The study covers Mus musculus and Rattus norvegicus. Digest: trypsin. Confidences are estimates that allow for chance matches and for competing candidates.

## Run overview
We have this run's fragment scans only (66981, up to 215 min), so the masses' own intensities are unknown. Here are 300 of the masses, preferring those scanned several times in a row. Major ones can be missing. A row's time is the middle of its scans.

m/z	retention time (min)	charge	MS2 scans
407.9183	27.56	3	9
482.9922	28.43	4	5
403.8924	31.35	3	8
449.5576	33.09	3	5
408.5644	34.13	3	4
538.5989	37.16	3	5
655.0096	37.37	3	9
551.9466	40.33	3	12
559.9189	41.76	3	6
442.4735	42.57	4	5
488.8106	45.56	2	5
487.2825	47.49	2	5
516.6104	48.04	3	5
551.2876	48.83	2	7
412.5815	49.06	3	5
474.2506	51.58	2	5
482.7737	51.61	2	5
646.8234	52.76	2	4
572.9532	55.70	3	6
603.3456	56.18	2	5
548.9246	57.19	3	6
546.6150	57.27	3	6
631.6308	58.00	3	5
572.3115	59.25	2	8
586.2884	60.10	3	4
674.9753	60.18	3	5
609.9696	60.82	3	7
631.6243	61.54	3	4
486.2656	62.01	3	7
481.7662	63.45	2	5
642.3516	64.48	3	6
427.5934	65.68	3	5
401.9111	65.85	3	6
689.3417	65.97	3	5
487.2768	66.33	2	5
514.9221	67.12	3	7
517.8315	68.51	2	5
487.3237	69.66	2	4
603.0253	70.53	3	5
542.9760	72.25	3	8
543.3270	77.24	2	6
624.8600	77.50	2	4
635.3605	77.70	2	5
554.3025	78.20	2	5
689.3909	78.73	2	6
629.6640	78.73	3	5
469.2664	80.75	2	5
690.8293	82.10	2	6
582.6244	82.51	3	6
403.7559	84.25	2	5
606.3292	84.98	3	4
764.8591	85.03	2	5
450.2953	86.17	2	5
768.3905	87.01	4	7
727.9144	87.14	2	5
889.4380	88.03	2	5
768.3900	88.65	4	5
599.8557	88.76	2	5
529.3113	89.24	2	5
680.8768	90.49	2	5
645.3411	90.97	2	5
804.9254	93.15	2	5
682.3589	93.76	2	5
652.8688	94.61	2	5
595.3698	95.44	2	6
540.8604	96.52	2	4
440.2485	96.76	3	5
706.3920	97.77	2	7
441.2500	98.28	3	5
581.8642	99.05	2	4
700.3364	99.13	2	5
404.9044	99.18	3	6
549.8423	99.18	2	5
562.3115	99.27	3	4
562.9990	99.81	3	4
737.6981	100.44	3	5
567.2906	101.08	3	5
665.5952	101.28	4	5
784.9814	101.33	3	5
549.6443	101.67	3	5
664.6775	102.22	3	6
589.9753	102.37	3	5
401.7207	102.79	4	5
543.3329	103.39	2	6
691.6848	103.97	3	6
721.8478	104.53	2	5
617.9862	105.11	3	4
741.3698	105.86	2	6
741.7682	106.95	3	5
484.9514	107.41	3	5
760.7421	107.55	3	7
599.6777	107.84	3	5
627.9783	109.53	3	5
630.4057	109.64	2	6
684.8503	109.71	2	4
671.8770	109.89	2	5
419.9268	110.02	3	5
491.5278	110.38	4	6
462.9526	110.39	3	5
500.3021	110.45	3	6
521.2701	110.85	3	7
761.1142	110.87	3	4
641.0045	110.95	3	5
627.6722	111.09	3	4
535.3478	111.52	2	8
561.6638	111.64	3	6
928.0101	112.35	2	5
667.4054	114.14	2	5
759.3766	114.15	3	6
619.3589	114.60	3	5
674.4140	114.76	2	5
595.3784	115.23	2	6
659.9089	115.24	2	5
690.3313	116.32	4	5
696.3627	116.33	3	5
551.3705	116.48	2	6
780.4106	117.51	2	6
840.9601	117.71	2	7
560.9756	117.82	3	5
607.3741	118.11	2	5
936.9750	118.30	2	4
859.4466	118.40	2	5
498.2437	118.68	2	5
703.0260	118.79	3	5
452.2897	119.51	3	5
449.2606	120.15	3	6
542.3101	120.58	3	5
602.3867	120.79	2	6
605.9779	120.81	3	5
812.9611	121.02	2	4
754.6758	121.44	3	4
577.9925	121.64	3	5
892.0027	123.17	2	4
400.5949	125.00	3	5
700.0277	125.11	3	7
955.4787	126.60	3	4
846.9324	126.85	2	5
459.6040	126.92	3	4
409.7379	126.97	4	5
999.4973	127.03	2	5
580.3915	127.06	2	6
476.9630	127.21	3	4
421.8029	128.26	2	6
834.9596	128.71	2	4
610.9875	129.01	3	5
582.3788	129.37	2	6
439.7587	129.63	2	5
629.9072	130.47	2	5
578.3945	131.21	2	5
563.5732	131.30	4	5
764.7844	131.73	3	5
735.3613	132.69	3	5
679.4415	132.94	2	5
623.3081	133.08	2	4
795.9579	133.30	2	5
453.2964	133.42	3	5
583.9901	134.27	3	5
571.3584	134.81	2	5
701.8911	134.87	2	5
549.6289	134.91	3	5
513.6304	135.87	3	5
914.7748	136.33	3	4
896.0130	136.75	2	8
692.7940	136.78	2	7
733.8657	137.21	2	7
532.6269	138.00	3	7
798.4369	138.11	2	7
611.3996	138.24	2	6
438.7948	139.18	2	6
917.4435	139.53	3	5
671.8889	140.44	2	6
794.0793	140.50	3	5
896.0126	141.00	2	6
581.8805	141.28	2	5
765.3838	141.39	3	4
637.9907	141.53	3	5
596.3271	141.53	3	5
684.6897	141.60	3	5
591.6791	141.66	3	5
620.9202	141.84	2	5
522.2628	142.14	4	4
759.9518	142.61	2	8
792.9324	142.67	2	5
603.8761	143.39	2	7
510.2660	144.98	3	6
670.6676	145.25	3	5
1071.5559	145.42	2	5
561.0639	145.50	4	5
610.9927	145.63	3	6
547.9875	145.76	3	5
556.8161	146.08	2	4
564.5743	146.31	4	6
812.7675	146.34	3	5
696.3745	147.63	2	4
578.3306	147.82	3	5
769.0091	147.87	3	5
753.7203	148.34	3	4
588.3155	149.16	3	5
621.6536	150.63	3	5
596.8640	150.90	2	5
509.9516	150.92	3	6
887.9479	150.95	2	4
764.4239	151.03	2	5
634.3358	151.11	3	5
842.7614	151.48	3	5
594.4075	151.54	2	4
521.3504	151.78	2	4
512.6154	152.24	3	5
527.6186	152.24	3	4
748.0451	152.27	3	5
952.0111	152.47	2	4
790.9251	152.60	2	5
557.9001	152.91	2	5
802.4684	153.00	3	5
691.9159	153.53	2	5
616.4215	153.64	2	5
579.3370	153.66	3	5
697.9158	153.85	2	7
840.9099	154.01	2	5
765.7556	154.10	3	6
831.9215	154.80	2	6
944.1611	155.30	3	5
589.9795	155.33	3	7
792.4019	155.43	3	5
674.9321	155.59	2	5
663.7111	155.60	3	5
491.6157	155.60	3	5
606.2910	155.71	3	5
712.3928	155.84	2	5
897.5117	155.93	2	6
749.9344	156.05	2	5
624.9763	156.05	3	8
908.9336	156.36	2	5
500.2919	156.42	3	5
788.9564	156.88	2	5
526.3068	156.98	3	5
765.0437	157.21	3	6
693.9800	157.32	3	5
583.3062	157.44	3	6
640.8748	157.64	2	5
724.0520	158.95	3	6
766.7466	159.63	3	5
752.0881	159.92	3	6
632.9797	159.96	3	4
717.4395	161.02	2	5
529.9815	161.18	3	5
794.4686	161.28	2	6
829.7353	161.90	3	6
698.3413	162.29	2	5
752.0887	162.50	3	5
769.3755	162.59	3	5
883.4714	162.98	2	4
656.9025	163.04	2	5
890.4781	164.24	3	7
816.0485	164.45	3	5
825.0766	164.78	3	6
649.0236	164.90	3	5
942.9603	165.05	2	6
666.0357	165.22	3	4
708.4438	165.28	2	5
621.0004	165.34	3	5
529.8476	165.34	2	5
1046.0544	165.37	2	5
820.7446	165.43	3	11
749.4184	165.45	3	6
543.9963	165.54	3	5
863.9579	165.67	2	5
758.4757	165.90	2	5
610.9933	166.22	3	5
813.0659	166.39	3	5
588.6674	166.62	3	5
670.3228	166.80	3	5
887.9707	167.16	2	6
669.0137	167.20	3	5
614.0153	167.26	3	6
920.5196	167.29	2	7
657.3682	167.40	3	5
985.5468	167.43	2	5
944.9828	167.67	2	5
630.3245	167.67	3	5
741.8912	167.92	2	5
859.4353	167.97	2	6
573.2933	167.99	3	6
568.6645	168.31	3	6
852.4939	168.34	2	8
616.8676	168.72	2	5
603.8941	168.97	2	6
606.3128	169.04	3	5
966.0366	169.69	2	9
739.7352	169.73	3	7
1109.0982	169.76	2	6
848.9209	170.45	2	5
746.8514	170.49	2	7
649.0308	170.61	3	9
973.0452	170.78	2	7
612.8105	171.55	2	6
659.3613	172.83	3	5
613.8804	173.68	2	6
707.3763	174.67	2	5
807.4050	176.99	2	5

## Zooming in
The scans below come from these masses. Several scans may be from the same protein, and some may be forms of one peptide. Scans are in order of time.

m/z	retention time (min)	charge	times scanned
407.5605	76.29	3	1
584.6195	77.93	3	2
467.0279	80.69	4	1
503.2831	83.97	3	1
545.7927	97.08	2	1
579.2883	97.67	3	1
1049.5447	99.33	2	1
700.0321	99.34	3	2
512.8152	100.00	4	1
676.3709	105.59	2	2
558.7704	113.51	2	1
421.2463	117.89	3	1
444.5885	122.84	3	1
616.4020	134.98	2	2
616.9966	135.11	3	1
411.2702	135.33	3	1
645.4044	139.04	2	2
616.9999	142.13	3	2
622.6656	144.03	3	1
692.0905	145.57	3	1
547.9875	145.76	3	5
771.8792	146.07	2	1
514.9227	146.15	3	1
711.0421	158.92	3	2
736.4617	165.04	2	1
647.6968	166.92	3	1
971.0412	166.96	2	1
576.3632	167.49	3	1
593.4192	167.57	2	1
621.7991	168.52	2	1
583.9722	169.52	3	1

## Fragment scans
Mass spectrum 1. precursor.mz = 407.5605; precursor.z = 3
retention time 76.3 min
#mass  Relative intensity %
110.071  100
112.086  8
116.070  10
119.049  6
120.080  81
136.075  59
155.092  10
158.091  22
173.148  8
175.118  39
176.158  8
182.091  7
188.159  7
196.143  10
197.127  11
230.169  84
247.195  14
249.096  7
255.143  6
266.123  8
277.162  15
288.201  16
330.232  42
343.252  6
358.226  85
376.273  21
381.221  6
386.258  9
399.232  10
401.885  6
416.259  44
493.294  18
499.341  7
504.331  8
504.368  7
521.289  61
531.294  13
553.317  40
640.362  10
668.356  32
Best candidate: [TMT6plex]-QYFHQLR
Estimated confidence: near certain
Competing matches: none
Explained peaks: 110.071 [H immonium]; 112.086 [R-NH3 immonium]; 120.080 [F immonium]; 136.075 [Y immonium]; 158.091 [y1-NH3]; 175.118 [y1]; 230.169 [cleaved tag]; 266.123 [int(HQ)]; 277.162 [y4^2+]; 288.201 [y2]; 330.232 [a1]; 358.226 [b1]; 399.232 [y3-NH3]; 401.885 [precursor-NH3^3+]; 416.259 [y3]; 493.294 [a2]; 521.289 [b2]; 553.317 [y4]; 640.362 [a3]; 668.356 [b3]

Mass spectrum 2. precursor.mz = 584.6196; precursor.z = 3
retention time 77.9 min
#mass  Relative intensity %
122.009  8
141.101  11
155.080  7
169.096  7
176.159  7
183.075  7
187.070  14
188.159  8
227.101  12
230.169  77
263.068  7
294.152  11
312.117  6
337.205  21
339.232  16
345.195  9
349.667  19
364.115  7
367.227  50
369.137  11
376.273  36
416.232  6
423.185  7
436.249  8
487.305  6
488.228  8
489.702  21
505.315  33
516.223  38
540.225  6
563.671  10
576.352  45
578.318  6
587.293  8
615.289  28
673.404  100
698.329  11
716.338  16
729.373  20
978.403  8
Best candidate: [TMT6plex]-HC[Methylthio]VTM[Oxidation]DTPAEK[TMT6plex]
Estimated confidence: near certain
Competing matches: none
Explained peaks: 141.101 [int(PA-CO)]; 169.096 [int(PA)]; 230.169 [cleaved tag]; 263.068 [int(M[Oxidation]D)]; 337.205 [y4^2+]; 339.232 [a1]; 349.667 [b4-H2O^2+]; 364.115 [int(TM[Oxidation]D)]; 367.227 [b1]; 376.273 [y1]; 423.185 [b5-H2O^2+]; 487.305 [y2-H2O]; 488.228 [a2]; 489.702 [b6^2+]; 505.315 [y2]; 516.223 [b2]; 540.225 [b7^2+]; 576.352 [y3]; 587.293 [a3]; 615.289 [b3]; 673.404 [y4]; 698.329 [b4-H2O]; 716.338 [b4]; 978.403 [b6]

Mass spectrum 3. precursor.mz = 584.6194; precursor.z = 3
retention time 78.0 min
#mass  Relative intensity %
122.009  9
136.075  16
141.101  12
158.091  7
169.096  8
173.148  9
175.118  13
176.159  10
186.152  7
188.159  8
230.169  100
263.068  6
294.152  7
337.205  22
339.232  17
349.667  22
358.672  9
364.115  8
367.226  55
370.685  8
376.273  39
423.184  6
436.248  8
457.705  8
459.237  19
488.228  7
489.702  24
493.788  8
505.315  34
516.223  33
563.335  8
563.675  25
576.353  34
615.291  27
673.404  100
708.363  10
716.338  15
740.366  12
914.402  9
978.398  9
Same precursor as scan 2 and at about the same time. Shared peaks include that scan's b4, b6, b6^2+, y1, y2, y3, y4 and y4^2+.
Best candidate: [TMT6plex]-HC[Methylthio]VTM[Oxidation]DTPAEK[TMT6plex]
Estimated confidence: near certain
Competing matches: none
Explained peaks: 141.101 [int(PA-CO)]; 169.096 [int(PA)]; 230.169 [cleaved tag]; 263.068 [int(M[Oxidation]D)]; 337.205 [y4^2+]; 339.232 [a1]; 349.667 [b4-H2O^2+]; 358.672 [b4^2+]; 364.115 [int(TM[Oxidation]D)]; 367.226 [b1]; 376.273 [y1]; 423.184 [b5-H2O^2+]; 488.228 [a2]; 489.702 [b6^2+]; 505.315 [y2]; 516.223 [b2]; 576.353 [y3]; 615.291 [b3]; 673.404 [y4]; 716.338 [b4]; 914.402 [b6-CH4SO]; 978.398 [b6]

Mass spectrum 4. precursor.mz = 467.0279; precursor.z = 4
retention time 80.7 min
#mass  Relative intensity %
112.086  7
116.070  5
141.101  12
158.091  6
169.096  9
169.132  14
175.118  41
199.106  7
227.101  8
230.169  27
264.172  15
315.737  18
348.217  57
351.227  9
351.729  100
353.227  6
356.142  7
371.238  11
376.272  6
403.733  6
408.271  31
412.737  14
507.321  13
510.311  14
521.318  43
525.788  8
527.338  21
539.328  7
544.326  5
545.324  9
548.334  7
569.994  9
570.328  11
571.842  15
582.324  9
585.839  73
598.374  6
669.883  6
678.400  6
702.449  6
Best candidate: [TMT6plex]-K[TMT6plex]DLPEEPAPVRR
Estimated confidence: near certain
Competing matches: none
Explained peaks: 112.086 [R-NH3 immonium]; 141.101 [int(PA-CO)]; 158.091 [y1-NH3]; 169.096 [int(PA)]; 175.118 [y1]; 199.106 [int(PE-CO)]; 227.101 [int(PE)]; 230.169 [cleaved tag]; 264.172 [y4^2+]; 348.217 [y6^2+]; 351.729 [b2^2+]; 353.227 [int(PVR)]; 356.142 [int(PEE)]; 403.733 [y7-H2O^2+]; 408.271 [b3^2+]; 412.737 [y7^2+]; 510.311 [y4-NH3]; 521.318 [b5^2+]; 525.788 [y9^2+]; 527.338 [y4]; 582.324 [y10^2+]; 585.839 [b6^2+]; 598.374 [y5]; 669.883 [b8^2+]; 678.400 [y6-NH3]; 702.449 [b2]

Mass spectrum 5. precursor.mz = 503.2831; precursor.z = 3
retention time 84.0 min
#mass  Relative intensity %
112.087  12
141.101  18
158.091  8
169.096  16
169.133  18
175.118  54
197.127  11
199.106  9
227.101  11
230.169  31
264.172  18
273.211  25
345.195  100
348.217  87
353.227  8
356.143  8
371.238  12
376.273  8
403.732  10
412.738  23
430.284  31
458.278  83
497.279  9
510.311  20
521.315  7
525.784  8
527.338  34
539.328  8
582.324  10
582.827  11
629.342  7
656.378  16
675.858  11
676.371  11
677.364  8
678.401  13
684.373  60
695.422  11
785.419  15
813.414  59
Compared with scan 4, this peptide measures about 357.26 Da lighter. Shared peaks include that scan's y1, y4, y4^2+, y6^2+, y7^2+, y9^2+ and y10^2+. Moved by the same mass: that scan's b2 to 345.195 (b1 here).
Best candidate: [TMT6plex]-DLPEEPAPVRR
Estimated confidence: near certain
Competing matches: none
Explained peaks: 112.087 [R-NH3 immonium]; 141.101 [int(PA-CO)]; 158.091 [y1-NH3]; 169.096 [int(PA)]; 169.133 [int(PV-CO)]; 175.118 [y1]; 197.127 [int(PV)]; 199.106 [int(PE-CO)]; 227.101 [int(PE)]; 230.169 [cleaved tag]; 264.172 [y4^2+]; 345.195 [b1]; 348.217 [y6^2+]; 353.227 [int(PVR)]; 356.143 [int(PEE)]; 403.732 [y7-H2O^2+]; 412.738 [y7^2+]; 430.284 [y3]; 458.278 [b2]; 497.279 [precursor-H2O^3+]; 510.311 [y4-NH3]; 521.315 [int(PAPVR)]; 525.784 [y9^2+]; 527.338 [y4]; 582.324 [y10^2+]; 582.827 [y10^2+ isotope]; 656.378 [a4]; 678.401 [y6-NH3]; 684.373 [b4]; 695.422 [y6]; 785.419 [a5]; 813.414 [b5]

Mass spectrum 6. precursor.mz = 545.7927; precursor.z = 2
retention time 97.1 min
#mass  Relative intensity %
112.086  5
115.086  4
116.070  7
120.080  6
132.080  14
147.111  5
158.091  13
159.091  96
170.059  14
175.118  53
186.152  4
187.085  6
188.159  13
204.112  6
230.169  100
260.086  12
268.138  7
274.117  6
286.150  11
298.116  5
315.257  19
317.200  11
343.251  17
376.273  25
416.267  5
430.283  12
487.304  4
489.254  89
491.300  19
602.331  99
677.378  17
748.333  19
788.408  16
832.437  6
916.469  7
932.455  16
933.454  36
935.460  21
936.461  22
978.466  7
Best candidate: [TMT6plex]-ISGDWQR
Estimated confidence: near certain
Competing matches: none
Explained peaks: 112.086 [R-NH3 immonium]; 158.091 [y1-NH3]; 159.091 [W immonium]; 175.118 [y1]; 230.169 [cleaved tag]; 260.086 [int(SGD)]; 286.150 [y2-NH3]; 315.257 [a1]; 343.251 [b1]; 430.283 [b2]; 487.304 [b3]; 489.254 [y3]; 602.331 [b4]; 748.333 [y6]; 788.408 [b5]; 916.469 [b6]

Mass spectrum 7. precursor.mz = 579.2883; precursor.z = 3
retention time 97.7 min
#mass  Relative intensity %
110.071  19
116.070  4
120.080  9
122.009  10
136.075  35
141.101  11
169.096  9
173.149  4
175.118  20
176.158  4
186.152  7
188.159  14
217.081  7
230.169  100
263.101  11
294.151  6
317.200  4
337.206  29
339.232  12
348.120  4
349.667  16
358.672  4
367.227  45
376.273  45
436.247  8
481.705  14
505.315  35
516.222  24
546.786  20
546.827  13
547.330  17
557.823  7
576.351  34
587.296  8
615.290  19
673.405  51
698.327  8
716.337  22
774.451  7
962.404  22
Against scan 3, the neutral mass is about 15.99 Da lighter. The peaks in common include that scan's b3, b4, b4^2+, y1, y2, y3, y4 and y4^2+. Moved by the same mass, divided by the ion's charge: that scan's b6 to 962.404, b6^2+ to 481.705.
Best candidate: [TMT6plex]-HC[Methylthio]VTMDTPAEK[TMT6plex]
Estimated confidence: near certain
Competing matches: none
Explained peaks: 110.071 [H immonium]; 141.101 [int(PA-CO)]; 169.096 [int(PA)]; 217.081 [int(DT)]; 230.169 [cleaved tag]; 337.206 [y4^2+]; 339.232 [a1]; 348.120 [int(TMD)]; 349.667 [b4-H2O^2+]; 358.672 [b4^2+]; 367.227 [b1]; 376.273 [y1]; 481.705 [b6^2+]; 505.315 [y2]; 516.222 [b2]; 576.351 [y3]; 587.296 [a3]; 615.290 [b3]; 673.405 [y4]; 698.327 [b4-H2O]; 716.337 [b4]; 774.451 [y5]; 962.404 [b6]

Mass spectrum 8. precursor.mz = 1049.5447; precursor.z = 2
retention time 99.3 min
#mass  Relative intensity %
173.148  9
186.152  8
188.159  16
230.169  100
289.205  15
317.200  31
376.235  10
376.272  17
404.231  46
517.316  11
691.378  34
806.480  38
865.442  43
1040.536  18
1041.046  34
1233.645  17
Best candidate: [TMT6plex]-SSLSSSSPSAGDTVTEK[TMT6plex]
Estimated confidence: very likely
Competing matches: none
Explained peaks: 230.169 [cleaved tag]; 289.205 [a1]; 317.200 [b1]; 376.235 [a2]; 376.272 [y1]; 404.231 [b2]; 517.316 [b3]; 691.378 [b5]; 806.480 [y5]; 865.442 [b7]; 1040.536 [precursor-H2O^2+]; 1041.046 [precursor-H2O^2+ isotope]; 1233.645 [y10]

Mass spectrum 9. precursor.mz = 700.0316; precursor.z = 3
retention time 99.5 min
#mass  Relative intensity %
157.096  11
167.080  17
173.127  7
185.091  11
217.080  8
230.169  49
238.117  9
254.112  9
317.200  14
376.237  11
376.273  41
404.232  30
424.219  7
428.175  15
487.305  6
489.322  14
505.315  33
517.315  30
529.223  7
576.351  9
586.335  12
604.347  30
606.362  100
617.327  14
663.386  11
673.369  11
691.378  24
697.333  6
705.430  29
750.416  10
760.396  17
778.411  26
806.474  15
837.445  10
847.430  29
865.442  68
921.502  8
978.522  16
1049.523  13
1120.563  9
Same neutral mass as scan 8, at another charge and at about the same time. The peaks in common include scan 8's b1, b2, b3, b5, b7, y1 and y5.
Best candidate: [TMT6plex]-SSLSSSSPSAGDTVTEK[TMT6plex]
Estimated confidence: near certain
Competing matches: none
Explained peaks: 157.096 [int(SP-CO)]; 167.080 [int(SP-H2O)]; 185.091 [int(SP)]; 217.080 [int(DT)]; 230.169 [cleaved tag]; 317.200 [b1]; 376.237 [a2]; 376.273 [y1]; 404.232 [b2]; 428.175 [int(PSAGD)]; 487.305 [y2-H2O]; 489.322 [a3]; 505.315 [y2]; 517.315 [b3]; 529.223 [int(PSAGDT)]; 576.351 [a4]; 586.335 [b4-H2O]; 604.347 [b4]; 606.362 [y3]; 617.327 [y10^2+]; 663.386 [a5]; 673.369 [b5-H2O]; 691.378 [b5]; 705.430 [y4]; 750.416 [a6]; 760.396 [b6-H2O]; 778.411 [b6]; 806.474 [y5]; 837.445 [a7]; 847.430 [b7-H2O]; 865.442 [b7]; 921.502 [y6]; 978.522 [y7]; 1049.523 [b9]; 1120.563 [b10]

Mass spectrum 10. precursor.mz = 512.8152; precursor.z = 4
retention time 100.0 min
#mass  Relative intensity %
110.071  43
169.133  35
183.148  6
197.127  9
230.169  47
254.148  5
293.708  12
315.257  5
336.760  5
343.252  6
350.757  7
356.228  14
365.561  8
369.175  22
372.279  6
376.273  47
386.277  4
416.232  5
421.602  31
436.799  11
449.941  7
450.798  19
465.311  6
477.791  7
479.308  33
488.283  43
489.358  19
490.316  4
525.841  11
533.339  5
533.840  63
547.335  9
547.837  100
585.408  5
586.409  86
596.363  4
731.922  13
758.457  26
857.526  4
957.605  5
Best candidate: [TMT6plex]-LK[TMT6plex]AEGHPVGDPLK[TMT6plex]
Estimated confidence: near certain
Competing matches: none
Explained peaks: 110.071 [H immonium]; 169.133 [int(PV-CO)]; 197.127 [int(PV)]; 230.169 [cleaved tag]; 254.148 [int(PVG)]; 293.708 [y3^2+]; 315.257 [a1]; 343.252 [b1]; 350.757 [b2^2+]; 365.561 [b6^3+]; 369.175 [int(PVGD)]; 376.273 [y1]; 386.277 [b3^2+]; 449.941 [b9^3+]; 450.798 [b4^2+]; 477.791 [y7^2+]; 479.308 [b5^2+]; 488.283 [b10^3+]; 489.358 [y2]; 547.837 [b6^2+]; 586.409 [y3]; 596.363 [b7^2+]; 731.922 [b10^2+]; 758.457 [y5]; 857.526 [y6]; 957.605 [b5]

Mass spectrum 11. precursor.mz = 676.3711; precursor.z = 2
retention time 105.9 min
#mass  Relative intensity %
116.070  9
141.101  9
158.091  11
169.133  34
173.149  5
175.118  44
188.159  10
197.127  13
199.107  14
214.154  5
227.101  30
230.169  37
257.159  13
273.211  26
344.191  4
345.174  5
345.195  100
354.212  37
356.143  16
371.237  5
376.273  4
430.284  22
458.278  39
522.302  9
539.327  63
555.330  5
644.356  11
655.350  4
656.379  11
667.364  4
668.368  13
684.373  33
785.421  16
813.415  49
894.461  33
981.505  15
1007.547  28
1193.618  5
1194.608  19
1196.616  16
Relative to scan 5, the neutral mass is about 156.10 Da lighter. Recurring here: that scan's b1, b2, b4, b5 and y1. Moved by the same mass: that scan's y4 to 371.237 (y3 here), y6 to 539.327 (y5 here).
Best candidate: [TMT6plex]-DLPEEPAPVR
Estimated confidence: near certain
Competing matches: none
Explained peaks: 158.091 [y1-NH3]; 169.133 [int(PV-CO)]; 175.118 [y1]; 197.127 [int(PV)]; 199.107 [int(PE-CO)]; 227.101 [int(PE)]; 230.169 [cleaved tag]; 257.159 [y2-NH3]; 345.195 [b1]; 354.212 [y3-NH3]; 356.143 [int(PEE)]; 371.237 [y3]; 430.284 [a2]; 458.278 [b2]; 522.302 [y5-NH3]; 539.327 [y5]; 555.330 [b3]; 656.379 [a4]; 667.364 [precursor-H2O^2+]; 668.368 [y6]; 684.373 [b4]; 785.421 [a5]; 813.415 [b5]; 894.461 [y8]; 981.505 [b7]; 1007.547 [y9]

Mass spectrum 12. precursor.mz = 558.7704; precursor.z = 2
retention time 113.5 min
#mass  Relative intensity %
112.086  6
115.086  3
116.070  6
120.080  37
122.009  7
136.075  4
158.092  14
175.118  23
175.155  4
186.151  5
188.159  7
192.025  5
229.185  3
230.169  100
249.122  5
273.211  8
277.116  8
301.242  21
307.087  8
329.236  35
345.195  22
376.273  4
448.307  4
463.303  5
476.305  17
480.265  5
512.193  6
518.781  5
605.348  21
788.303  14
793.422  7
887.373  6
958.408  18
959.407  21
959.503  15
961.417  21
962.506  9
Best candidate: [TMT6plex]-VFESTC[Methylthio]R
Estimated confidence: very likely
Competing matches: none
Explained peaks: 112.086 [R-NH3 immonium]; 120.080 [F immonium]; 158.092 [y1-NH3]; 175.118 [y1]; 230.169 [cleaved tag]; 249.122 [int(FE-CO)]; 277.116 [int(FE)]; 301.242 [a1]; 307.087 [y2-NH3]; 329.236 [b1]; 448.307 [a2]; 476.305 [b2]; 512.193 [y4]; 605.348 [b3]; 788.303 [y6]; 793.422 [b5]

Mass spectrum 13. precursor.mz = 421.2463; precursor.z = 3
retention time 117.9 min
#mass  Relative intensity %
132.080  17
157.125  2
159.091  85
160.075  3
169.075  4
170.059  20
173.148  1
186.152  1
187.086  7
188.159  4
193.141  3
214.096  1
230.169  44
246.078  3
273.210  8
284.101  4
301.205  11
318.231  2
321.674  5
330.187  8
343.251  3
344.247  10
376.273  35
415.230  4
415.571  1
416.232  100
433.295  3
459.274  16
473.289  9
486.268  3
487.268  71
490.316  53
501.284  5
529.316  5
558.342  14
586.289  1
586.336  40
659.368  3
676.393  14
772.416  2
Best candidate: [TMT6plex]-ADAVWNK[TMT6plex]
Estimated confidence: near certain
Competing matches: none
Explained peaks: 159.091 [W immonium]; 230.169 [cleaved tag]; 273.210 [a1]; 301.205 [b1]; 330.187 [y3-NH3^2+]; 376.273 [y1]; 415.571 [precursor-NH3^3+]; 416.232 [b2]; 459.274 [a3]; 473.289 [y2-NH3]; 487.268 [b3]; 490.316 [y2]; 558.342 [a4]; 586.336 [b4]; 659.368 [y3-NH3]; 676.393 [y3]; 772.416 [b5]

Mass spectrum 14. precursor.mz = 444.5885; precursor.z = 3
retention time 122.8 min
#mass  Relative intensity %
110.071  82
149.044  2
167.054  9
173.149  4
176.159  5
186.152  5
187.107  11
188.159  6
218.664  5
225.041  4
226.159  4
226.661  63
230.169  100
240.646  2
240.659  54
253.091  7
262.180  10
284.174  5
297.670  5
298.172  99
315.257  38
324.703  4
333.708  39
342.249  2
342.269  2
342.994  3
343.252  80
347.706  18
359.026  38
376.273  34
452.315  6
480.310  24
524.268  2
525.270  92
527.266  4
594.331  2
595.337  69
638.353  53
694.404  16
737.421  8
Best candidate: [TMT6plex]-IHDVLC[Methylthio]K[TMT6plex]
Estimated confidence: near certain
Competing matches: none
Explained peaks: 110.071 [H immonium]; 230.169 [cleaved tag]; 240.659 [b2^2+]; 253.091 [int(HD)]; 298.172 [b3^2+]; 315.257 [a1]; 343.252 [b1]; 347.706 [b4^2+]; 376.273 [y1]; 452.315 [a2]; 480.310 [b2]; 525.270 [y2]; 595.337 [b3]; 638.353 [y3]; 694.404 [b4]; 737.421 [y4]

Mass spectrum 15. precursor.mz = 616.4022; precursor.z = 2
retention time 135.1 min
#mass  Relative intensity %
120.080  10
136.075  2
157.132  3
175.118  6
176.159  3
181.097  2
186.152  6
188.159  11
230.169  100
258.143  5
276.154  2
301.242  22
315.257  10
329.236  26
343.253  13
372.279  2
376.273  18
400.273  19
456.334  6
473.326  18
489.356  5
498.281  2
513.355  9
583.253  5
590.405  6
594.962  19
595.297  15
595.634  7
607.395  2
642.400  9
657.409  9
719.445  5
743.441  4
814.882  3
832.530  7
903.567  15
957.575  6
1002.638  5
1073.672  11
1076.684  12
Best candidate: [TMT6plex]-VALETLK[TMT6plex]
Estimated confidence: near certain
Competing matches: none
Explained peaks: 230.169 [cleaved tag]; 301.242 [a1]; 329.236 [b1]; 372.279 [a2]; 376.273 [y1]; 400.273 [b2]; 489.356 [y2]; 513.355 [b3]; 590.405 [y3]; 607.395 [precursor-H2O^2+]; 642.400 [b4]; 719.445 [y4]; 743.441 [b5]; 832.530 [y5]; 903.567 [y6]

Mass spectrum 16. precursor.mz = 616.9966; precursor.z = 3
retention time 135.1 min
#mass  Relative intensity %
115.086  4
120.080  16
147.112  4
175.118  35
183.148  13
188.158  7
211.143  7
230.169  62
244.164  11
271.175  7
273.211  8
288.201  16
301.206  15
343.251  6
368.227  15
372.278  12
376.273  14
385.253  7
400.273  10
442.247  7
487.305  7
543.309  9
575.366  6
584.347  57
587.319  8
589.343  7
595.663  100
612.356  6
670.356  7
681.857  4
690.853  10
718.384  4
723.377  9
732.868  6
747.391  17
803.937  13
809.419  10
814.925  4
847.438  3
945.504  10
Best candidate: [TMT6plex]-AVM[Oxidation]EALRDEGFPIR
Estimated confidence: near certain
Competing matches: none
Explained peaks: 120.080 [F immonium]; 175.118 [y1]; 230.169 [cleaved tag]; 271.175 [y2-NH3]; 273.211 [a1]; 288.201 [y2]; 301.206 [b1]; 368.227 [y3-NH3]; 372.278 [a2]; 385.253 [y3]; 400.273 [b2]; 587.319 [y10^2+]; 589.343 [y5]; 595.663 [precursor-CH4SO^3+]; 612.356 [b4-CH4SO]; 718.384 [y6]; 732.868 [b11^2+]; 747.391 [b5]

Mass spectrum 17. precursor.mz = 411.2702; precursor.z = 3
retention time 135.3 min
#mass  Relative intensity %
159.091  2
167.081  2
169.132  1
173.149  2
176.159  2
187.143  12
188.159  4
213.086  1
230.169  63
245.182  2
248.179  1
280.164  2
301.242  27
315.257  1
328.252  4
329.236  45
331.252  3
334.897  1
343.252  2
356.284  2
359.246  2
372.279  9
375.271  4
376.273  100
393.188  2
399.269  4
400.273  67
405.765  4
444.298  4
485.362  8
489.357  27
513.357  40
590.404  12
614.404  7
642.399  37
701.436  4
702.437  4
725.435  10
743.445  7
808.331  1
The same neutral mass as scan 15, in a different charge state and at about the same time. Shared peaks include scan 15's b1, b2, b3, b4, b5, y1, y2 and y3.
Best candidate: [TMT6plex]-VALETLK[TMT6plex]
Estimated confidence: near certain
Competing matches: none
Explained peaks: 230.169 [cleaved tag]; 245.182 [y2^2+]; 301.242 [a1]; 329.236 [b1]; 359.246 [y1-NH3]; 372.279 [a2]; 376.273 [y1]; 400.273 [b2]; 485.362 [a3]; 489.357 [y2]; 513.357 [b3]; 590.404 [y3]; 614.404 [a4]; 642.399 [b4]; 701.436 [y4-H2O]; 725.435 [b5-H2O]; 743.445 [b5]

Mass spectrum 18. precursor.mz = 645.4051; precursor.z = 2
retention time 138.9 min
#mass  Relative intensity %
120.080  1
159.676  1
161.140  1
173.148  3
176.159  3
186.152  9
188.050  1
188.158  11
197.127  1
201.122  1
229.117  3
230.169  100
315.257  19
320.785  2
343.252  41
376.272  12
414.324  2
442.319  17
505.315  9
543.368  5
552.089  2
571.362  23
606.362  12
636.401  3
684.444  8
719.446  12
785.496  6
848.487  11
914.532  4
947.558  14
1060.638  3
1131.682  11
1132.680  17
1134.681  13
Best candidate: [TMT6plex]-LVELTEK[TMT6plex]
Estimated confidence: near certain
Competing matches: none
Explained peaks: 201.122 [int(VE-CO)]; 229.117 [int(VE)]; 230.169 [cleaved tag]; 315.257 [a1]; 343.252 [b1]; 376.272 [y1]; 414.324 [a2]; 442.319 [b2]; 505.315 [y2]; 543.368 [a3]; 571.362 [b3]; 606.362 [y3]; 636.401 [precursor-H2O^2+]; 684.444 [b4]; 719.446 [y4]; 785.496 [b5]; 848.487 [y5]; 914.532 [b6]; 947.558 [y6]

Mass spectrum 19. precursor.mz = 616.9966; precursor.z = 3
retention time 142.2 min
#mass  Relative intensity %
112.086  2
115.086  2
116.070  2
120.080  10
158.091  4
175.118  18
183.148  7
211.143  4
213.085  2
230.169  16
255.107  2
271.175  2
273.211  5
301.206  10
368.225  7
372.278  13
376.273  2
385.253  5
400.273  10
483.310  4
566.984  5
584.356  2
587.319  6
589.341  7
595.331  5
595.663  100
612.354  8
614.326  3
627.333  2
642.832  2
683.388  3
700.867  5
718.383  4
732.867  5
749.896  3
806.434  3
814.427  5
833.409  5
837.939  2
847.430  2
Same precursor as scan 16, but 7 min later. The peaks in common include that scan's b1, b2, b11^2+, y1, y3, y5, y6 and y10^2+.
Best candidate: [TMT6plex]-AVM[Oxidation]EALRDEGFPIR
Estimated confidence: near certain
Competing matches: none
Explained peaks: 112.086 [R-NH3 immonium]; 120.080 [F immonium]; 158.091 [y1-NH3]; 175.118 [y1]; 230.169 [cleaved tag]; 271.175 [y2-NH3]; 273.211 [a1]; 301.206 [b1]; 368.225 [y3-NH3]; 372.278 [a2]; 385.253 [y3]; 400.273 [b2]; 483.310 [b3-CH4SO]; 587.319 [y10^2+]; 589.341 [y5]; 595.663 [precursor-CH4SO^3+]; 612.354 [b4-CH4SO]; 642.832 [y11-H2O^2+]; 683.388 [b5-CH4SO]; 718.383 [y6]; 732.867 [b11^2+]; 833.409 [y7]; 837.939 [b13^2+]

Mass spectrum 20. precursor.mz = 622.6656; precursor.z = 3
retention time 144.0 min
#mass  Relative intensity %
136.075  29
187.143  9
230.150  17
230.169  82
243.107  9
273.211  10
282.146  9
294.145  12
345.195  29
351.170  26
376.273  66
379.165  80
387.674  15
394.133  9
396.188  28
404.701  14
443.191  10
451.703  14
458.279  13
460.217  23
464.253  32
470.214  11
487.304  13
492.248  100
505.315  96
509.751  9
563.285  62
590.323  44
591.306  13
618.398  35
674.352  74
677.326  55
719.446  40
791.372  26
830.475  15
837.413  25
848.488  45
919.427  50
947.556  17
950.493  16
Best candidate: [TMT6plex]-C[Methylthio]IANNQVETLEK[TMT6plex]
Estimated confidence: near certain
Competing matches: none
Explained peaks: 230.169 [cleaved tag]; 243.107 [int(NQ)]; 351.170 [a1]; 376.273 [y1]; 379.165 [b1]; 464.253 [a2]; 487.304 [y2-H2O]; 492.248 [b2]; 505.315 [y2]; 563.285 [b3]; 618.398 [y3]; 677.326 [b4]; 719.446 [y4]; 791.372 [b5]; 830.475 [y5-H2O]; 848.488 [y5]; 919.427 [b6]; 947.556 [y6]

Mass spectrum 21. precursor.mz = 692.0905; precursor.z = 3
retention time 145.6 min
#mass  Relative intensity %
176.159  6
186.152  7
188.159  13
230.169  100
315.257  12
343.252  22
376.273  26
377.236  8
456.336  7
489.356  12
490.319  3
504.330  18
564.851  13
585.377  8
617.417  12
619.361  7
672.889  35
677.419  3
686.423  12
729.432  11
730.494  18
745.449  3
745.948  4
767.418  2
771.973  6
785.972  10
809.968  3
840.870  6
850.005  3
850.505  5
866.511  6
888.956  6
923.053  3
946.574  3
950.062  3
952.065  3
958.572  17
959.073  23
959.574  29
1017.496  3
Best candidate: [TMT6plex]-LIEK[TMT6plex]GETDLIQK[TMT6plex]
Estimated confidence: near certain
Competing matches: none
Explained peaks: 230.169 [cleaved tag]; 315.257 [a1]; 343.252 [b1]; 376.273 [y1]; 456.336 [b2]; 504.330 [y2]; 564.851 [b6^2+]; 585.377 [b3]; 617.417 [y3]; 672.889 [b8^2+]; 686.423 [precursor-NH3^3+]; 729.432 [b9^2+]; 730.494 [y4]; 745.449 [y9^2+]; 745.948 [y9^2+ isotope]; 785.972 [b10^2+]; 809.968 [y10^2+]; 850.005 [b11^2+]; 850.505 [b11^2+ isotope]; 866.511 [y11^2+]; 946.574 [y6]

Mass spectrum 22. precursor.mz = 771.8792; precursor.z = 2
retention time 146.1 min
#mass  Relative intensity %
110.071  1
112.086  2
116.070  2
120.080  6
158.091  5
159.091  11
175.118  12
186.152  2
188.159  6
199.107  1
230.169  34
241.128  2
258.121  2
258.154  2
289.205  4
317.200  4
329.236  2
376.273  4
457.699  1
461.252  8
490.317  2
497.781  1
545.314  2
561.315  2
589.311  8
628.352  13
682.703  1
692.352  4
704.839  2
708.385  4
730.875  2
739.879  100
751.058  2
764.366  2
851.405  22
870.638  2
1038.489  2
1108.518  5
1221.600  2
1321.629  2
Best candidate: [TMT6plex]-SGSQFDWALM[Oxidation]R
Estimated confidence: near certain
Competing matches: none
Explained peaks: 112.086 [R-NH3 immonium]; 120.080 [F immonium]; 158.091 [y1-NH3]; 159.091 [W immonium]; 175.118 [y1]; 230.169 [cleaved tag]; 258.154 [y2-CH4SO]; 289.205 [a1]; 317.200 [b1]; 461.252 [b3]; 561.315 [a4]; 589.311 [b4]; 628.352 [y5-CH4SO]; 692.352 [y5]; 739.879 [precursor-CH4SO^2+]; 851.405 [b6]; 1108.518 [b8]; 1221.600 [b9]

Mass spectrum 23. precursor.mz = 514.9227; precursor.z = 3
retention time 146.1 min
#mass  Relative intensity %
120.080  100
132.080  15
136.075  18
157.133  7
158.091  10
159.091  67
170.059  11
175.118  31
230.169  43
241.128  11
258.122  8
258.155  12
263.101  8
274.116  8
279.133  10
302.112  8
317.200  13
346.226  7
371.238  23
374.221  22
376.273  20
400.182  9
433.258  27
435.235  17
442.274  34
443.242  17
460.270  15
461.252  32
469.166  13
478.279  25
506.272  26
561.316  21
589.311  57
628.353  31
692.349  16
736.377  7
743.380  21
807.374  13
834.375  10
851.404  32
The same neutral mass as scan 22, in a different charge state and at about the same time. Recurring here: scan 22's b1, b3, b4, b6, y1 and y5.
Best candidate: [TMT6plex]-SGSQFDWALM[Oxidation]R
Estimated confidence: near certain
Competing matches: none
Explained peaks: 120.080 [F immonium]; 158.091 [y1-NH3]; 159.091 [W immonium]; 175.118 [y1]; 230.169 [cleaved tag]; 258.122 [int(WA)]; 258.155 [y2-CH4SO]; 263.101 [int(FD)]; 274.116 [int(DW-CO)]; 302.112 [int(DW)]; 317.200 [b1]; 346.226 [a2]; 371.238 [y3-CH4SO]; 374.221 [b2]; 433.258 [a3]; 435.235 [y3]; 442.274 [y4-CH4SO]; 443.242 [b3-H2O]; 461.252 [b3]; 506.272 [y4]; 561.316 [a4]; 589.311 [b4]; 628.353 [y5-CH4SO]; 692.349 [y5]; 736.377 [b5]; 743.380 [y6-CH4SO]; 807.374 [y6]; 834.375 [b6-NH3]; 851.404 [b6]

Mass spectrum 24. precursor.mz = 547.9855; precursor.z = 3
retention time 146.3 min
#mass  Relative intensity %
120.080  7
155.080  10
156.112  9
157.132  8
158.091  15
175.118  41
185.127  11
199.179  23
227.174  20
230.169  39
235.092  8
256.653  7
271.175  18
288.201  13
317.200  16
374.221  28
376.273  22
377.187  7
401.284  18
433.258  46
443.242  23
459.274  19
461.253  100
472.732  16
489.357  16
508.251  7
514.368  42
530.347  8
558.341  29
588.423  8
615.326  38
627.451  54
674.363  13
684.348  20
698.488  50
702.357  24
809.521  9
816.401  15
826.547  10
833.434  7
Best candidate: [TMT6plex]-SGSPGSNQALLLLR
Estimated confidence: near certain
Competing matches: none
Explained peaks: 155.080 [int(PG)]; 157.132 [int(AL-CO)]; 158.091 [y1-NH3]; 175.118 [y1]; 185.127 [int(AL)]; 199.179 [int(LL-CO)]; 227.174 [int(LL)]; 230.169 [cleaved tag]; 271.175 [y2-NH3]; 288.201 [y2]; 317.200 [b1]; 374.221 [b2]; 401.284 [y3]; 433.258 [a3]; 443.242 [b3-H2O]; 461.253 [b3]; 514.368 [y4]; 615.326 [b5]; 627.451 [y5]; 674.363 [a6]; 684.348 [b6-H2O]; 698.488 [y6]; 702.357 [b6]; 809.521 [y7-NH3]; 816.401 [b7]; 826.547 [y7]

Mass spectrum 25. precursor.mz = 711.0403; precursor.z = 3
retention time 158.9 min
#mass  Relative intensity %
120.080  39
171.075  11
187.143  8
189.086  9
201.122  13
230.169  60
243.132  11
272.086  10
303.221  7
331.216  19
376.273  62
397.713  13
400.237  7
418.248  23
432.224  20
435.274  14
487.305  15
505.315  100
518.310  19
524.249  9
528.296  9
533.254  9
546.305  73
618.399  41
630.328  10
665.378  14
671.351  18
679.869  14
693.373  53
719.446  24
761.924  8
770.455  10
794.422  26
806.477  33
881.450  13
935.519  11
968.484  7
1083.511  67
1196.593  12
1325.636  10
Best candidate: [TMT6plex]-TSQFTSSDLESTLEK[TMT6plex]
Estimated confidence: near certain
Competing matches: none
Explained peaks: 120.080 [F immonium]; 171.075 [int(TS-H2O)]; 189.086 [int(TS)]; 230.169 [cleaved tag]; 243.132 [int(LE)]; 303.221 [a1]; 331.216 [b1]; 376.273 [y1]; 400.237 [b2-H2O]; 418.248 [b2]; 487.305 [y2-H2O]; 505.315 [y2]; 518.310 [a3]; 528.296 [b3-H2O]; 546.305 [b3]; 618.399 [y3]; 665.378 [a4]; 693.373 [b4]; 719.446 [y4]; 794.422 [b5]; 806.477 [y5]; 881.450 [b6]; 935.519 [y6]; 968.484 [b7]; 1083.511 [b8]; 1196.593 [b9]; 1325.636 [b10]

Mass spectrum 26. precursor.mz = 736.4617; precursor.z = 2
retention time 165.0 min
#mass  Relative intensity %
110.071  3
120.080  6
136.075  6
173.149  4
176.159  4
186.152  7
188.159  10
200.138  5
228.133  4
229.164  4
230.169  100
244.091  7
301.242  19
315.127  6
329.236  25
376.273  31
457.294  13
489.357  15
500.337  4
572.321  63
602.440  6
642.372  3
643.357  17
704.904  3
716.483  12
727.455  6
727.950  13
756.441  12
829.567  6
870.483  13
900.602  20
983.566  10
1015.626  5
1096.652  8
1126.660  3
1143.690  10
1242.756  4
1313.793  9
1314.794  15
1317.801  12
Best candidate: [TMT6plex]-VQDAINILK[TMT6plex]
Estimated confidence: near certain
Competing matches: none
Explained peaks: 200.138 [int(IN-CO)]; 228.133 [int(IN)]; 230.169 [cleaved tag]; 244.091 [int(QD)]; 301.242 [a1]; 315.127 [int(QDA)]; 329.236 [b1]; 376.273 [y1]; 457.294 [b2]; 489.357 [y2]; 572.321 [b3]; 602.440 [y3]; 643.357 [b4]; 716.483 [y4]; 727.455 [precursor-H2O^2+]; 727.950 [precursor-NH3^2+]; 756.441 [b5]; 829.567 [y5]; 870.483 [b6]; 900.602 [y6]; 983.566 [b7]; 1015.626 [y7]; 1096.652 [b8]; 1126.660 [y8-NH3]; 1143.690 [y8]

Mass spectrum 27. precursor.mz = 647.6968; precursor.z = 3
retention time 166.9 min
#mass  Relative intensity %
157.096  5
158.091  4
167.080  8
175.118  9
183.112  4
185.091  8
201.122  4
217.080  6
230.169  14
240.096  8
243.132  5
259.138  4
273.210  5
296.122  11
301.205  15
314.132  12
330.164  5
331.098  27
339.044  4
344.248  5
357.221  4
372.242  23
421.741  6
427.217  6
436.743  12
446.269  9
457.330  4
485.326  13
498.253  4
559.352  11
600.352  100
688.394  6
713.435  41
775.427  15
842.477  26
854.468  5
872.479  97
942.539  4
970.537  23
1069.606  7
Best candidate: [TMT6plex]-AALDLEQVPSELAVTR
Estimated confidence: near certain
Competing matches: none
Explained peaks: 157.096 [int(PS-CO)]; 158.091 [y1-NH3]; 167.080 [int(PS-H2O)]; 175.118 [y1]; 183.112 [int(VT-H2O)]; 185.091 [int(PS)]; 201.122 [int(VT)]; 217.080 [int(SE)]; 230.169 [cleaved tag]; 243.132 [int(LE)]; 259.138 [y2-NH3]; 273.210 [a1]; 296.122 [int(PSE-H2O)]; 301.205 [b1]; 314.132 [int(PSE)]; 330.164 [int(SEL)]; 344.248 [a2]; 357.221 [y3-H2O]; 372.242 [b2]; 427.217 [int(PSEL)]; 436.743 [y8^2+]; 446.269 [y4]; 457.330 [a3]; 485.326 [b3]; 498.253 [int(PSELA)]; 559.352 [y5]; 600.352 [b4]; 688.394 [y6]; 713.435 [b5]; 775.427 [y7]; 842.477 [b6]; 854.468 [y8-H2O]; 872.479 [y8]; 942.539 [a7]; 970.537 [b7]; 1069.606 [b8]

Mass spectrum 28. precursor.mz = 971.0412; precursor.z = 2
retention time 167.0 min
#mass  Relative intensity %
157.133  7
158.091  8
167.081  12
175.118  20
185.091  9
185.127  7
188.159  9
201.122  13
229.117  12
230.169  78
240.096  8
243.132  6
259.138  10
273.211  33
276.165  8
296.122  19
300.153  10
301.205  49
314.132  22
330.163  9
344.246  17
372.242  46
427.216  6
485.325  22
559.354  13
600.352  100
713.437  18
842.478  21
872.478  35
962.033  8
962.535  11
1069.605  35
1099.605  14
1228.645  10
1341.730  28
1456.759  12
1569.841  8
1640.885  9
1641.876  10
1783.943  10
Same neutral mass as scan 27, in a different charge state and at about the same time. Recurring here: that scan's b3, b4, b5, b6, b8, y1, y5 and y8.
Best candidate: [TMT6plex]-AALDLEQVPSELAVTR
Estimated confidence: near certain
Competing matches: none
Explained peaks: 157.133 [int(AL-CO)]; 158.091 [y1-NH3]; 167.081 [int(PS-H2O)]; 175.118 [y1]; 185.091 [int(PS)]; 185.127 [int(AL)]; 201.122 [int(VT)]; 229.117 [int(LD)]; 230.169 [cleaved tag]; 243.132 [int(LE)]; 259.138 [y2-NH3]; 273.211 [a1]; 276.165 [y2]; 296.122 [int(PSE-H2O)]; 300.153 [int(ALD)]; 301.205 [b1]; 314.132 [int(PSE)]; 330.163 [int(SEL)]; 344.246 [a2]; 372.242 [b2]; 427.216 [int(PSEL)]; 485.325 [b3]; 559.354 [y5]; 600.352 [b4]; 713.437 [b5]; 842.478 [b6]; 872.478 [y8]; 962.033 [precursor-H2O^2+]; 962.535 [precursor-NH3^2+]; 1069.605 [b8]; 1099.605 [y10]; 1228.645 [y11]; 1341.730 [y12]; 1456.759 [y13]; 1569.841 [y14]; 1640.885 [y15]; 1641.876 [y15 isotope]

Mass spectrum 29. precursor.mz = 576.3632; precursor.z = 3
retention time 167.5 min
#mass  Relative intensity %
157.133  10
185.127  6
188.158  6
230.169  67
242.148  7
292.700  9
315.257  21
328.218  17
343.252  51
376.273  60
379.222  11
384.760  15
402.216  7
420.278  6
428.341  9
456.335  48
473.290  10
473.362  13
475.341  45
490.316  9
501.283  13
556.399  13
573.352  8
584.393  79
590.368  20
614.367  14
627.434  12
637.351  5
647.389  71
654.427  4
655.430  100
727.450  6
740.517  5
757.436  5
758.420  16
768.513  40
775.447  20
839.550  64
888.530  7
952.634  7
Best candidate: [TMT6plex]-LIQALALQGDVK[TMT6plex]
Estimated confidence: near certain
Competing matches: none
Explained peaks: 157.133 [int(AL-CO)]; 185.127 [int(AL)]; 230.169 [cleaved tag]; 242.148 [int(IQ)]; 315.257 [a1]; 343.252 [b1]; 376.273 [y1]; 379.222 [y5-H2O^2+]; 428.341 [a2]; 456.335 [b2]; 475.341 [y2]; 556.399 [a3]; 584.393 [b3]; 590.368 [y3]; 627.434 [a4]; 647.389 [y4]; 655.430 [b4]; 740.517 [a5]; 757.436 [y5-H2O]; 758.420 [y5-NH3]; 768.513 [b5]; 775.447 [y5]; 839.550 [b6]; 888.530 [y6]; 952.634 [b7]

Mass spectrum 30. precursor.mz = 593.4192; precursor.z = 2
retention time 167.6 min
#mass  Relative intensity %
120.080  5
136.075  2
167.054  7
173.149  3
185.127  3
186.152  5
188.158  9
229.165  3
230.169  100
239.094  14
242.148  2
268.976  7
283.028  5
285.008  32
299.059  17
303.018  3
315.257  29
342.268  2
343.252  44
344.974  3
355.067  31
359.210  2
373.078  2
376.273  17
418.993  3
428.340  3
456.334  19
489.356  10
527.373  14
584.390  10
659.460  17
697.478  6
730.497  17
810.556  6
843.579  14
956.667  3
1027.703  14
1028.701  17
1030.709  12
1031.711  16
Best candidate: [TMT6plex]-LLAGILK[TMT6plex]
Estimated confidence: toss-up
Competing matches: [TMT6plex]-LLAGLLK[TMT6plex] [toss-up]
Explained peaks for the leading candidate: 230.169 [cleaved tag]; 242.148 [int(LAG)]; 315.257 [a1]; 343.252 [b1]; 376.273 [y1]; 428.340 [a2]; 456.334 [b2]; 489.356 [y2]; 527.373 [b3]; 584.390 [b4]; 659.460 [y4]; 697.478 [b5]; 730.497 [y5]; 810.556 [b6]; 843.579 [y6]

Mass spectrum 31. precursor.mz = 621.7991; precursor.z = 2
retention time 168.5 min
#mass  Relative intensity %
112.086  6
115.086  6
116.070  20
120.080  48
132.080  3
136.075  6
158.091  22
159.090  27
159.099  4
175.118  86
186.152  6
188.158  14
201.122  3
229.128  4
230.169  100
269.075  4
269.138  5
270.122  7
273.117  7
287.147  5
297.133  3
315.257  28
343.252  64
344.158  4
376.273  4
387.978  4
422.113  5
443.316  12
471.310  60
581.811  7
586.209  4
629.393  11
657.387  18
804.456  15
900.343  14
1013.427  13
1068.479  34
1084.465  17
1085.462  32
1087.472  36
Best candidate: [TMT6plex]-LQWFC[Methylthio]DR
Estimated confidence: near certain
Competing matches: none
Explained peaks: 112.086 [R-NH3 immonium]; 120.080 [F immonium]; 158.091 [y1-NH3]; 159.090 [W immonium]; 175.118 [y1]; 230.169 [cleaved tag]; 273.117 [y2-NH3]; 315.257 [a1]; 343.252 [b1]; 422.113 [y3-NH3]; 443.316 [a2]; 471.310 [b2]; 586.209 [y4]; 629.393 [a3]; 657.387 [b3]; 804.456 [b4]; 900.343 [y6]; 1068.479 [b6]

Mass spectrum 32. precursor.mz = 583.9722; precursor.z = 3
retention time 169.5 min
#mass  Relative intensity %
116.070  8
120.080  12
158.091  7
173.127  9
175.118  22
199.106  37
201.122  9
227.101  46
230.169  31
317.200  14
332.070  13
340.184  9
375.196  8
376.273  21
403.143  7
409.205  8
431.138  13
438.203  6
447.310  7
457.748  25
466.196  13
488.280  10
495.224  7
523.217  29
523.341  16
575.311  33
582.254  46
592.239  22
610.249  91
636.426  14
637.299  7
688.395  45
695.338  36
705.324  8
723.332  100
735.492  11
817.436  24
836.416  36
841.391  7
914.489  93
Best candidate: [TMT6plex]-SC[Methylthio]GSLLPELSLAER
Estimated confidence: near certain
Competing matches: none
Explained peaks: 158.091 [y1-NH3]; 173.127 [int(SL-CO)]; 175.118 [y1]; 199.106 [int(PE-CO)]; 201.122 [int(SL)]; 227.101 [int(PE)]; 230.169 [cleaved tag]; 317.200 [b1]; 340.184 [int(LPE)]; 375.196 [y3]; 438.203 [a2]; 457.748 [y8^2+]; 466.196 [b2]; 488.280 [y4]; 495.224 [a3]; 523.217 [b3]; 575.311 [y5]; 582.254 [a4]; 592.239 [b4-H2O]; 610.249 [b4]; 688.395 [y6]; 695.338 [a5]; 705.324 [b5-H2O]; 723.332 [b5]; 817.436 [y7]; 836.416 [b6]; 914.489 [y8]

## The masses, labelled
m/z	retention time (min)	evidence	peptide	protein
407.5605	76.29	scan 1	[TMT6plex]-QYFHQLR	Lrpprc
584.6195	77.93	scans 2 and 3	[TMT6plex]-HC[Methylthio]VTM[Oxidation]DTPAEK[TMT6plex]	Lrpprc
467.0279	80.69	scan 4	[TMT6plex]-K[TMT6plex]DLPEEPAPVRR	Lrpprc
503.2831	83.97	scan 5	[TMT6plex]-DLPEEPAPVRR	Lrpprc
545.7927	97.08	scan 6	[TMT6plex]-ISGDWQR	Lrpprc
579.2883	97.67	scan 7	[TMT6plex]-HC[Methylthio]VTMDTPAEK[TMT6plex]	Lrpprc
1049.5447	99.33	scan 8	[TMT6plex]-SSLSSSSPSAGDTVTEK[TMT6plex]	Lrpprc
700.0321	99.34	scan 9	[TMT6plex]-SSLSSSSPSAGDTVTEK[TMT6plex]	Lrpprc
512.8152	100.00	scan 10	[TMT6plex]-LK[TMT6plex]AEGHPVGDPLK[TMT6plex]	Lrpprc
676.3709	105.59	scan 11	[TMT6plex]-DLPEEPAPVR	Lrpprc
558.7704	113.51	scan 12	[TMT6plex]-VFESTC[Methylthio]R	Lrpprc
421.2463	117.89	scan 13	[TMT6plex]-ADAVWNK[TMT6plex]	Lrpprc
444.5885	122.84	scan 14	[TMT6plex]-IHDVLC[Methylthio]K[TMT6plex]	Lrpprc
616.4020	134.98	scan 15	[TMT6plex]-VALETLK[TMT6plex]	Lrpprc (or a close relative)
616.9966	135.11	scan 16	[TMT6plex]-AVM[Oxidation]EALRDEGFPIR	Lrpprc
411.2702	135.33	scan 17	[TMT6plex]-VALETLK[TMT6plex]	Lrpprc (or a close relative)
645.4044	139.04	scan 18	[TMT6plex]-LVELTEK[TMT6plex]	Lrpprc
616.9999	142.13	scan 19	[TMT6plex]-AVM[Oxidation]EALRDEGFPIR	Lrpprc
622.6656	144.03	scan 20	[TMT6plex]-C[Methylthio]IANNQVETLEK[TMT6plex]	Lrpprc
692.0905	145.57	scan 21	[TMT6plex]-LIEK[TMT6plex]GETDLIQK[TMT6plex]	Lrpprc
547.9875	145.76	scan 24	[TMT6plex]-SGSPGSNQALLLLR	Lrpprc
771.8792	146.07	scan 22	[TMT6plex]-SGSQFDWALM[Oxidation]R	Lrpprc
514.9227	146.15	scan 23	[TMT6plex]-SGSQFDWALM[Oxidation]R	Lrpprc
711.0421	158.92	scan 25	[TMT6plex]-TSQFTSSDLESTLEK[TMT6plex]	Lrpprc
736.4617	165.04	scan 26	[TMT6plex]-VQDAINILK[TMT6plex]	Lrpprc
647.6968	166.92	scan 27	[TMT6plex]-AALDLEQVPSELAVTR	Lrpprc
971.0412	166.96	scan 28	[TMT6plex]-AALDLEQVPSELAVTR	Lrpprc
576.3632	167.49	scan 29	[TMT6plex]-LIQALALQGDVK[TMT6plex]	Lrpprc
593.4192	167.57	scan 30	[TMT6plex]-LLAGILK[TMT6plex] (I or L uncertain)	Lrpprc (or a close relative)
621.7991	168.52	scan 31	[TMT6plex]-LQWFC[Methylthio]DR	Lrpprc
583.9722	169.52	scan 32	[TMT6plex]-SC[Methylthio]GSLLPELSLAER	Lrpprc

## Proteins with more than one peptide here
- Scans 1, 2, 3, 4, 5, 6, 7, 8, 9, 10, 11, 12, 13, 14, 15, 16, 17, 18, 19, 20, 21, 22, 23, 24, 25, 26, 27, 28, 29, 30, 31 and 32: 25 peptides of Leucine-rich PPR motif-containing protein, mitochondrial (Lrpprc, Q5SGE0, Rattus norvegicus). These scans cover residues 66-88, 107-141, 378-388, 424-437, 605-611, 655-682, 763-771, 857-875, 922-947, 966-979, 994-1000, 1020-1036 and 1121-1155 of its 1392 residues. 2 of the peptides could also come from a close relative.